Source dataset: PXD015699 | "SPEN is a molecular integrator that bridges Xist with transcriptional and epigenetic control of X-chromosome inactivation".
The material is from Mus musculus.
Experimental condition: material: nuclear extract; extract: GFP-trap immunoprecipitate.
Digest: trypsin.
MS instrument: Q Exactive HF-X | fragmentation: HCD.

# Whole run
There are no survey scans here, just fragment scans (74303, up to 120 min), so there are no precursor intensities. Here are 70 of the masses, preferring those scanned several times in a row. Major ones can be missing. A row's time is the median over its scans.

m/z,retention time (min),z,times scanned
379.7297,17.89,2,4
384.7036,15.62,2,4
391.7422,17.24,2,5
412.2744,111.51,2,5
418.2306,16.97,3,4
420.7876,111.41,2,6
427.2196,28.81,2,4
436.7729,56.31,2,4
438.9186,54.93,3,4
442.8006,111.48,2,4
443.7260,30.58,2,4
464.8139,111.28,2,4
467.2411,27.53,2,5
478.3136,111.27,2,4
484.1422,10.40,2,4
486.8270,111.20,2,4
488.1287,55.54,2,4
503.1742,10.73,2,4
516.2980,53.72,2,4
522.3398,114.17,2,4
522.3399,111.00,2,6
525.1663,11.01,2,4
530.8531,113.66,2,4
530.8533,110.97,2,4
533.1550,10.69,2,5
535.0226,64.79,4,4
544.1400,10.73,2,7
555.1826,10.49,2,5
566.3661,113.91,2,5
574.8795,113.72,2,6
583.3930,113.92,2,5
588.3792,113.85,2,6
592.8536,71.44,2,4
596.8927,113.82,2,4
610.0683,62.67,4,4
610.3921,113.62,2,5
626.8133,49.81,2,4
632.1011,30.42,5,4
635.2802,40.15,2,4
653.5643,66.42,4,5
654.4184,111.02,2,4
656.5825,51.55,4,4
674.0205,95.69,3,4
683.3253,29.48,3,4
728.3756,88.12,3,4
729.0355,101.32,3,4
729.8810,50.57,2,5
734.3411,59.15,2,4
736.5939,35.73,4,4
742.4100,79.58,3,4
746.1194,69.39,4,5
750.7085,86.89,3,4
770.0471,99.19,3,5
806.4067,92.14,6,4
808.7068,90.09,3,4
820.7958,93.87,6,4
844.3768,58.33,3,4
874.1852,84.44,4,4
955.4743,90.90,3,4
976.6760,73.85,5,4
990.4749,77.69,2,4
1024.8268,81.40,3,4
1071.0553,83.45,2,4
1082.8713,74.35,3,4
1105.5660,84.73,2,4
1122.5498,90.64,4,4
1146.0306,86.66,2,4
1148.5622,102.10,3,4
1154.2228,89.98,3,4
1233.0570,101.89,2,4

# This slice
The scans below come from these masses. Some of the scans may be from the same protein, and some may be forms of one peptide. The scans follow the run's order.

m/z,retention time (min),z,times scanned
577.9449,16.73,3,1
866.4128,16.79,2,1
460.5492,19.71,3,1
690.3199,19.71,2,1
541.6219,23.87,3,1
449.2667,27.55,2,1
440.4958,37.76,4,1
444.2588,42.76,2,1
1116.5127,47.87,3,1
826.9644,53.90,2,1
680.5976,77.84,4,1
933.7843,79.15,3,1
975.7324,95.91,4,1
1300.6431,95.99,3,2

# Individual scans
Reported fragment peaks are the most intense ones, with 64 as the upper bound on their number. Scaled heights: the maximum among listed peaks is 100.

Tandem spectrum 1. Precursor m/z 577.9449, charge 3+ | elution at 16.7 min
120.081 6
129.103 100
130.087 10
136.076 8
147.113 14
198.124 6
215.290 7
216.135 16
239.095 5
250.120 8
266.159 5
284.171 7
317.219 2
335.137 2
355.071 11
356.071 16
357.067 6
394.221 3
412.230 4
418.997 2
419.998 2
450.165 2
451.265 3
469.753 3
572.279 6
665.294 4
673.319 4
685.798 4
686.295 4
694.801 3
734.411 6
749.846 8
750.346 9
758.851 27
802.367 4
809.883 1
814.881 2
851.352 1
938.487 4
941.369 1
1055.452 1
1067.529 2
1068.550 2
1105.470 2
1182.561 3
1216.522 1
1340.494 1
Rank 1: SKGNYDEGFGHKQHK, probability 99%
Marked peaks: 129.103 is y1-H2O; 758.851 is y13^2+; 216.135 is b2; 147.113 is y1; 130.087 is y1-NH3; 750.346 is y13-NH3^2+; 749.846 is y13-H2O^2+; 136.076 is immonium Y; 284.171 is y2; 734.411 is y6; 120.081 is immonium F; 198.124 is b2-H2O; 572.279 is parent-NH3^3+; 266.159 is y2-H2O; 938.487 is y8; 665.294 is b6; 673.319 is y11^2+; 412.230 is y3; 394.221 is y3-H2O; 469.753 is y8^2+; 1182.561 is y10; 335.137 is int(GNY); 450.165 is int(GNYD); 1067.529 is y9; 851.352 is b8; 1055.452 is b10

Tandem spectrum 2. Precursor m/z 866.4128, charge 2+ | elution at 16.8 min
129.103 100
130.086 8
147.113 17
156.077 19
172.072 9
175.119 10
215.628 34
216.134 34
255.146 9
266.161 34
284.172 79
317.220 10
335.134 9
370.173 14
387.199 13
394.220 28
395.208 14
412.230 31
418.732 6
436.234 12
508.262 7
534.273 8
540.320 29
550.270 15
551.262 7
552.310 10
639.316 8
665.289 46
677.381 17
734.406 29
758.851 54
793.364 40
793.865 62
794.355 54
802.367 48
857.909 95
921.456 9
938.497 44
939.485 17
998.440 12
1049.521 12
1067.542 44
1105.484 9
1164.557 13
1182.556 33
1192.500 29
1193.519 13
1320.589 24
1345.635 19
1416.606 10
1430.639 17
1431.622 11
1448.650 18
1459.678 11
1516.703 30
Same neutral mass as scan 1, at another charge and at about the same time. Recurring here: that scan's y1, y2, y3, y6, y8, y9, y10 and y13^2+.
Rank 1: SKGNYDEGFGHKQHK, probability 99%
Marked peaks: 129.103 is y1-H2O; 857.909 is parent-NH3^2+; 284.172 is y2; 793.865 is b14^2+ 13C; 758.851 is y13^2+; 665.289 is b6; 938.497 is y8; 1067.542 is y9; 793.364 is b14^2+; 216.134 is b2; 266.161 is y2-H2O; 1182.556 is y10; 412.230 is y3; 1516.703 is y13; 734.406 is y6; 1192.500 is b11; 540.320 is y4; 394.220 is y3-H2O; 1320.589 is b12; 1345.635 is y11; 1448.650 is b13; 1430.639 is b13-H2O; 677.381 is y5; 147.113 is y1; 550.270 is b5; 395.208 is y3-NH3; 370.173 is b4-NH3; 1164.557 is y10-H2O; 387.199 is b4; 1049.521 is y9-H2O; 1459.678 is y12; 1431.622 is b13-NH3; 255.146 is b3-H2O; 921.456 is y8-NH3; 172.072 is int(GN); 335.134 is int(GNY); 534.273 is y9^2+; 130.086 is y1-NH3

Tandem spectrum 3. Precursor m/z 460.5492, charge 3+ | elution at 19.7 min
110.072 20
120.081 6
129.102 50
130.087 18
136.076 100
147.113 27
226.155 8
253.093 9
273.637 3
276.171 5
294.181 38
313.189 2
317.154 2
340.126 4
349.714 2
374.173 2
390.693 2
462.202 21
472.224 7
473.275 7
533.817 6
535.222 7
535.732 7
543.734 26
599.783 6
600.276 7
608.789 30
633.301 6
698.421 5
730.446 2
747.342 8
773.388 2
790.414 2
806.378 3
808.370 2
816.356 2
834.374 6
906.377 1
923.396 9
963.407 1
Rank 1: YPRSENSHDFK, probability 99%
Marked peaks: 136.076 is immonium Y; 129.102 is y1-H2O; 294.181 is y2; 608.789 is y10^2+; 147.113 is y1; 543.734 is b9^2+; 110.072 is immonium H; 130.087 is y1-NH3; 253.093 is int(HD); 747.342 is b6; 600.276 is y10-NH3^2+; 535.222 is b9-NH3^2+; 599.783 is y10-H2O^2+; 120.081 is immonium F; 633.301 is b5; 834.374 is b7; 276.171 is y2-H2O; 340.126 is int(SHD); 273.637 is y4^2+; 806.378 is a7; 816.356 is b7-H2O; 317.154 is b5^2+; 374.173 is b6^2+

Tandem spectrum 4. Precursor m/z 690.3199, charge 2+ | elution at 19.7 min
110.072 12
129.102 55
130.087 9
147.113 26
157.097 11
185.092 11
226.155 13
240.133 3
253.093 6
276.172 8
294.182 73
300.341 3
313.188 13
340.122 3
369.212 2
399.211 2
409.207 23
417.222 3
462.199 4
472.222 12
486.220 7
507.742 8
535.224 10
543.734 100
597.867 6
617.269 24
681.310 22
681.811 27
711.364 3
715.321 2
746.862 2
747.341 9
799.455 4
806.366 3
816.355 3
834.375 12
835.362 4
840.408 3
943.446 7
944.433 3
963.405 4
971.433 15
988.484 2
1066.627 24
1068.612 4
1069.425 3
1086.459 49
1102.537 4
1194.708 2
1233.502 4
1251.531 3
The same neutral mass as scan 3, in a different charge state and at about the same time. Recurring here: that scan's b6, b7, b9^2+, y1 and y2.
Rank 1: YPRSENSHDFK, probability 99%
Marked peaks: 543.734 is b9^2+; 294.182 is y2; 129.102 is y1-H2O; 1086.459 is b9; 681.811 is parent-NH3^2+; 147.113 is y1; 617.269 is b10^2+; 409.207 is y3; 681.310 is parent-H2O^2+; 971.433 is b8; 110.072 is immonium H; 834.375 is b7; 535.224 is b9-NH3^2+; 130.087 is y1-NH3; 747.341 is b6; 276.172 is y2-H2O; 486.220 is b8^2+; 253.093 is int(HD); 417.222 is b3; 1069.425 is b9-NH3; 816.355 is b7-H2O; 340.122 is int(SHD); 399.211 is b3-H2O

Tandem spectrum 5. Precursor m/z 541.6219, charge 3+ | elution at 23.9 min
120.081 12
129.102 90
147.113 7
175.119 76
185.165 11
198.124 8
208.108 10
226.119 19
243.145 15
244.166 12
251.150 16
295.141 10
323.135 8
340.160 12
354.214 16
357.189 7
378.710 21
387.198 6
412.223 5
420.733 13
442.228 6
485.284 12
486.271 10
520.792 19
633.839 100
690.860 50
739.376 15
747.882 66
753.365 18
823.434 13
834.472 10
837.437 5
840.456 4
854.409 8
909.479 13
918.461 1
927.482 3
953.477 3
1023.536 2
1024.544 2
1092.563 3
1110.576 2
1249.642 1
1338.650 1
Rank 1: KNNPESLPQHFRR, probability 99%
Marked peaks: 633.839 is y10^2+; 175.119 is y1; 747.882 is y12^2+; 690.860 is y11^2+; 226.119 is b2-NH3; 520.792 is y8^2+; 739.376 is y12-NH3^2+; 243.145 is b2; 823.434 is y6-NH3; 420.733 is y6^2+; 340.160 is b3-NH3; 120.081 is immonium F; 357.189 is b3; 412.223 is y6-NH3^2+; 840.456 is y6; 1249.642 is y10-NH3

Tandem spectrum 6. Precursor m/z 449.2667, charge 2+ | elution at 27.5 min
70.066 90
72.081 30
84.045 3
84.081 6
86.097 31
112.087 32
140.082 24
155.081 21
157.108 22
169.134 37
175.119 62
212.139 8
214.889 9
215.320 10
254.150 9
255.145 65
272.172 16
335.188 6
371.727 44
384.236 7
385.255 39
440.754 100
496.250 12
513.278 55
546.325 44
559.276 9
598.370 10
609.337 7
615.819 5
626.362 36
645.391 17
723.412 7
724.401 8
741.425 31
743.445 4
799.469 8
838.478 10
Rank 1: RNLELPR, probability 99%
Marked peaks: 440.754 is parent-NH3^2+; 70.066 is immonium P; 255.145 is y2-NH3; 175.119 is y1; 513.278 is b4; 385.255 is y3; 626.362 is b5; 112.087 is immonium R-NH3; 741.425 is y6; 86.097 is immonium L/I; 157.108 is y1-H2O; 272.172 is y2; 496.250 is b4-NH3; 598.370 is a5; 724.401 is y6-NH3; 723.412 is b6; 609.337 is b5-NH3; 384.236 is b3; 84.045 is immonium E-H2O

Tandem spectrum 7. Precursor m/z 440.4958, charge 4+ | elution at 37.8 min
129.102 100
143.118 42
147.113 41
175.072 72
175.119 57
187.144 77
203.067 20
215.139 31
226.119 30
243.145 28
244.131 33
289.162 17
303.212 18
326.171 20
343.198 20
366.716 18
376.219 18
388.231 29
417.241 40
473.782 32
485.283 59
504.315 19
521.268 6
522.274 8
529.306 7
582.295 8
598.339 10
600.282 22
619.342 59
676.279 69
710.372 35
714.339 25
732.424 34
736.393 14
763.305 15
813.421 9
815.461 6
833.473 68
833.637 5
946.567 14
Rank 1: DKVQAGDVITIDKATGK, probability 99%
Marked peaks: 129.102 is y1-H2O; 187.144 is int(IT-CO); 833.473 is y8; 619.342 is y6; 147.113 is y1; 417.241 is y8^2+; 732.424 is y7; 244.131 is b2; 473.782 is y9^2+; 215.139 is int(IT); 226.119 is b2-H2O; 714.339 is b7; 326.171 is b3-NH3; 343.198 is b3; 504.315 is y5; 376.219 is y4; 366.716 is y7^2+; 815.461 is y8-H2O

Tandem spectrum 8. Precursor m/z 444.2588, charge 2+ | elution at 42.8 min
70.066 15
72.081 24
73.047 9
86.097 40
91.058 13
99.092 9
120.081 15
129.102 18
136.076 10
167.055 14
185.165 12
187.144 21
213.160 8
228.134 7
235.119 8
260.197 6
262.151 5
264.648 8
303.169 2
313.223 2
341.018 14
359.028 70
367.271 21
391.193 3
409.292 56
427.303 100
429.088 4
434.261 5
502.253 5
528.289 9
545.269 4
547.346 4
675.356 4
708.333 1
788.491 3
Rank 1: unassigned

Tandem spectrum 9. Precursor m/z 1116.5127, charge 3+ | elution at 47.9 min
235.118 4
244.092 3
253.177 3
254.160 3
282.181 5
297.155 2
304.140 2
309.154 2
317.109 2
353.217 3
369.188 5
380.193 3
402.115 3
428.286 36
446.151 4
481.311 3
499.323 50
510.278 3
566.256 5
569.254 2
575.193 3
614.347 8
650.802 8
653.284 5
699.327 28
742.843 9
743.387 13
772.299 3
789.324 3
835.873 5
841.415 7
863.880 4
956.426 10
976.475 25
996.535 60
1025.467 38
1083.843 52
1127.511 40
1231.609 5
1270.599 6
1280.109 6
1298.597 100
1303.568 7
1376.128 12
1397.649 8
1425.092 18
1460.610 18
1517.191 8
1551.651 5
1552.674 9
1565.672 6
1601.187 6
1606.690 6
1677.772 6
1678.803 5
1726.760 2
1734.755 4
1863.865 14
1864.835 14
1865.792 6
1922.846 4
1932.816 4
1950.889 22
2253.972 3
Rank 1: SDNEETLGRPAQPPNAGESPHS(ph)PGVEDAPIAK, probability 99%
Marked peaks: 1298.597 is b12; 996.535 is y10; 1083.843 is parent-H3PO4^3+; 499.323 is y5; 1127.511 is b22-H3PO4^2+; 1025.467 is y20^2+; 428.286 is y4; 699.327 is y13^2+; 976.475 is y20-H3PO4^2+; 1950.889 is b19; 1460.610 is b28^2+; 1425.092 is b27^2+; 1863.865 is b18; 743.387 is y7; 1376.128 is b27-H3PO4^2+; 742.843 is y14^2+; 1397.649 is y13; 650.802 is y12^2+; 614.347 is y6; 1270.599 is a12; 1280.109 is y25^2+; 1565.672 is b30^2+; 1677.772 is b16; 1601.187 is b31^2+; 282.181 is int(API); 566.256 is int(PPNAGE); 835.873 is y16^2+; 235.118 is int(PH); 446.151 is b4; 380.193 is int(PPNA); 254.160 is int(RP); 402.115 is int(PHS(ph)); 244.092 is int(NE); 575.193 is b5; 789.324 is b7; 772.299 is b7-NH3; 353.217 is int(APIA); 309.154 is int(PPN); 317.109 is b3; 569.254 is int(PGVEDA); 297.155 is int(PAQ)

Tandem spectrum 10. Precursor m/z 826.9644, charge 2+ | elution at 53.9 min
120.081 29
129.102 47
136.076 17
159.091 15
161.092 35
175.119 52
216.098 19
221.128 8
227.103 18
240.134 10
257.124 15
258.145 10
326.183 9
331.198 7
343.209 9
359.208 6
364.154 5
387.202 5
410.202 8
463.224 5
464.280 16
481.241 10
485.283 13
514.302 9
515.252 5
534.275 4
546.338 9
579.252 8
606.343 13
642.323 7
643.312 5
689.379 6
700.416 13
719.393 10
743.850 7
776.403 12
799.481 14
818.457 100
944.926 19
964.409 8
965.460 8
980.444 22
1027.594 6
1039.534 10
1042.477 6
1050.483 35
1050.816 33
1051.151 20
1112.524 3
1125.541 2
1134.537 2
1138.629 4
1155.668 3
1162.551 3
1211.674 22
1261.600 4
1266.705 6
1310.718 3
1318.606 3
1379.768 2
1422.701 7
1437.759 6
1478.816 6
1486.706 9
Rank 1: QGALGAVEARPFLPAR, probability 90%
Marked peaks: 818.457 is parent-NH3^2+; 175.119 is y1; 120.081 is immonium F; 464.280 is y8^2+; 257.124 is b3; 700.416 is y6; 481.241 is b6-NH3; 326.183 is y3-NH3; 343.209 is y3; 410.202 is b5-NH3; 1478.816 is b15; 1266.705 is y12-NH3; 1138.629 is y10-NH3; 1310.718 is b13; 1155.668 is y10; 1379.768 is y13-NH3

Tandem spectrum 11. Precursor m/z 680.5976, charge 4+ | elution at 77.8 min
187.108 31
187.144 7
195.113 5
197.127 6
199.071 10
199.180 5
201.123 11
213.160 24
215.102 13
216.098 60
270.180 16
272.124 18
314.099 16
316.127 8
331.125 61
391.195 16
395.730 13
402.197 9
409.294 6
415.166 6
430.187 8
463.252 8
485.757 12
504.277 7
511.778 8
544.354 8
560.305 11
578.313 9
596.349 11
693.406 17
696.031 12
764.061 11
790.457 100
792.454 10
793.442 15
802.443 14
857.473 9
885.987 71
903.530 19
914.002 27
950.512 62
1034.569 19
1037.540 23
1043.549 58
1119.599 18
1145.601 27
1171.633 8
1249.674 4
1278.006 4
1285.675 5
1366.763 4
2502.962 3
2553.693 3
Rank 1: SQDVGFWEGEVVRELSVEEQIKR, probability 90%
Marked peaks: 885.987 is y15^2+; 950.512 is y16^2+; 331.125 is b3; 216.098 is b2; 1043.549 is y17^2+; 187.108 is int(SV); 1145.601 is y19^2+; 272.124 is int(DVG); 314.099 is b3-NH3; 802.443 is y6; 215.102 is int(DV); 696.031 is y17^3+; 201.123 is int(LS); 764.061 is y19^3+; 199.071 is b2-NH3; 857.473 is y14^2+; 402.197 is a4; 316.127 is int(WE); 430.187 is b4; 544.354 is y4
Apparently also in the isolation window: LVGLDGTVIHMLPPPPVQR (3+), giving 213.160 is b2; 270.180 is b3; 596.349 is y5; 693.406 is y6; 790.457 is y7; 1171.633 is y10

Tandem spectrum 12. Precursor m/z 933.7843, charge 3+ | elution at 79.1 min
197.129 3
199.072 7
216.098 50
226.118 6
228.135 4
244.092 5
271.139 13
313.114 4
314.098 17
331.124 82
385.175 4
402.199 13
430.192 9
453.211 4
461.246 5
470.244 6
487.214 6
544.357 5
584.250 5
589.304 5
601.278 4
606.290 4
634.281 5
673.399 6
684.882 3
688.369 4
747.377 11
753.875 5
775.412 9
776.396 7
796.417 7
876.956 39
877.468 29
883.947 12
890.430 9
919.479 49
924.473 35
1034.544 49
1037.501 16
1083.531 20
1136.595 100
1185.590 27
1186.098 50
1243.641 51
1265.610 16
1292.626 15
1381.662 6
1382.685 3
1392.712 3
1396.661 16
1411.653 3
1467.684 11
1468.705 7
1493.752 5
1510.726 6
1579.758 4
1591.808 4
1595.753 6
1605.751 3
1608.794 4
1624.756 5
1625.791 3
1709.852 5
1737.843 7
Against scan 11, the neutral mass is about 79.97 Da heavier. Shared peaks include that scan's b2, b3, b4 and y4. Shifted by that mass, divided by the ion's charge: scan 11's y17^2+ to 1083.531.
Rank 1: SQDVGFWEGEVVRELS(ph)VEEQIKR, probability 85% or none of these, probability 15%
Marked peaks: 1136.595 is y19-H3PO4^2+; 331.124 is b3; 1243.641 is y21-H3PO4^2+; 216.098 is b2; 1034.544 is y17-H3PO4^2+; 1083.531 is y17^2+; 314.098 is b3-NH3; 1292.626 is y21^2+; 402.199 is a4; 430.192 is b4; 199.072 is b2-NH3; 673.399 is y5; 487.214 is b5; 634.281 is b6; 244.092 is int(QD); 544.357 is y4; 606.290 is a6; 313.114 is b3-H2O; 684.882 is y11-H3PO4^2+

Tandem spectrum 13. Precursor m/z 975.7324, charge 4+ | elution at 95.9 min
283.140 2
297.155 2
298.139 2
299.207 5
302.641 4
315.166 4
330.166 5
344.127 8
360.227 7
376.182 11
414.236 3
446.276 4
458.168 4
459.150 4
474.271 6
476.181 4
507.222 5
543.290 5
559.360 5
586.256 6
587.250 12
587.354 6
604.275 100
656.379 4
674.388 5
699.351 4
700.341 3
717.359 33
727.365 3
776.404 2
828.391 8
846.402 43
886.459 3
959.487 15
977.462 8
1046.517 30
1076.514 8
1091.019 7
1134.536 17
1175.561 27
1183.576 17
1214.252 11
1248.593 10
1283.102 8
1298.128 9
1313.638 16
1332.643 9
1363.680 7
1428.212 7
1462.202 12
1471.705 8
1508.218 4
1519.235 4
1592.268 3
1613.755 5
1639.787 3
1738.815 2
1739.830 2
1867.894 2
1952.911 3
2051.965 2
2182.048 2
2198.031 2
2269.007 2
Rank 1: IFVGGLSPDTPEEKIREYFGGFGEVESIELPMDNK, probability 90%
Marked peaks: 604.275 is y5; 846.402 is y7; 717.359 is y6; 1046.517 is y9; 1175.561 is y10; 1313.638 is b24^2+; 959.487 is y8; 1462.202 is b27-H2O^2+; 587.250 is y5-NH3; 376.182 is y3; 828.391 is y7-H2O; 344.127 is int(PMD); 360.227 is b3; 474.271 is b5; 587.354 is b6; 1613.755 is y28^2+; 559.360 is a6; 674.388 is b7; 507.222 is y4; 330.166 is int(ESI); 446.276 is a5; 315.166 is int(GGLS); 656.379 is b7-H2O; 458.168 is int(PMDN); 302.641 is y5^2+; 699.351 is y6-H2O; 1519.235 is b28-NH3^2+; 1592.268 is b29^2+; 886.459 is b9; 727.365 is b14-NH3^2+

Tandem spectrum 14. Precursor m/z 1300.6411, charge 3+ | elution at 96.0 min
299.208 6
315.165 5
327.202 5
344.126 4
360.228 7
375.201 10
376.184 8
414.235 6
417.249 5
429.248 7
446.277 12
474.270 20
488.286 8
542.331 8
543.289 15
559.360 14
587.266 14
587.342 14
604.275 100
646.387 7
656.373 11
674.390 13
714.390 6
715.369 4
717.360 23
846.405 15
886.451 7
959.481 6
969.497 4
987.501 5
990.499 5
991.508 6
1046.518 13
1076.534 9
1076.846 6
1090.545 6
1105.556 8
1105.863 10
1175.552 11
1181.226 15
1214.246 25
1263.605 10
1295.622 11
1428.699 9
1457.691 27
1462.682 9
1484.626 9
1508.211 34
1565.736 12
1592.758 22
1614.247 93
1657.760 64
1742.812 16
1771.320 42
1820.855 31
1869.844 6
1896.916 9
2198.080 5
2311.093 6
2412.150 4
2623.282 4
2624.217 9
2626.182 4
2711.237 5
The same neutral mass as scan 13, at another charge and at about the same time. Recurring here: that scan's b9, y3, y5, y6, y7, y8, y9 and y10.
Rank 1: IFVGGLSPDTPEEKIREYFGGFGEVESIELPMDNK, probability 90%
Marked peaks: 604.275 is y5; 717.360 is y6; 474.270 is b5; 846.405 is y7; 674.390 is b7; 1046.518 is y9; 446.277 is a5; 656.373 is b7-H2O; 1175.552 is y10; 1462.682 is b27-NH3^2+; 376.184 is y3; 646.387 is a7; 886.451 is b9; 360.228 is b3; 959.481 is y8; 315.165 is int(GGLS); 417.249 is b4; 327.202 is int(VGGL); 987.501 is b10; 344.126 is int(PMD); 969.497 is b10-H2O; 2412.150 is y21-H2O

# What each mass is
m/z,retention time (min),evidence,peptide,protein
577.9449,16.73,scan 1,SKGNYDEGFGHKQHK,Lima1 (or a close relative)
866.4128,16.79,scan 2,SKGNYDEGFGHKQHK,Lima1 (or a close relative)
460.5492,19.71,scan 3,YPRSENSHDFK,Lima1
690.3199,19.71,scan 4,YPRSENSHDFK,Lima1
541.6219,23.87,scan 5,KNNPESLPQHFRR,Lima1
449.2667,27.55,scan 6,RNLELPR,Lima1
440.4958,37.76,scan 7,DKVQAGDVITIDKATGK,Ruvbl2
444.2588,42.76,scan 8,not assigned,-
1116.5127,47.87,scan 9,SDNEETLGRPAQPPNAGESPHS(ph)PGVEDAPIAK,Lima1
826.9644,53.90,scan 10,QGALGAVEARPFLPAR,Zc3hav1l
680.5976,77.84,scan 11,SQDVGFWEGEVVRELSVEEQIKR,Lima1
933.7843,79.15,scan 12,SQDVGFWEGEVVRELS(ph)VEEQIKR,Lima1
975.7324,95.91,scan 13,IFVGGLSPDTPEEKIREYFGGFGEVESIELPMDNK,Hnrnpd
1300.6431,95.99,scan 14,IFVGGLSPDTPEEKIREYFGGFGEVESIELPMDNK,Hnrnpd

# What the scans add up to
- Scans 1, 2, 3, 4, 5, 6, 9, 11 and 12: 6 peptides of LIM domain and actin-binding protein 1 (Lima1, Q9ERG0). These scans cover residues 54-66, 142-152, 255-261, 446-460, 467-498 and 720-742 of its 753 residues. 1 of the peptides could also come from a close relative.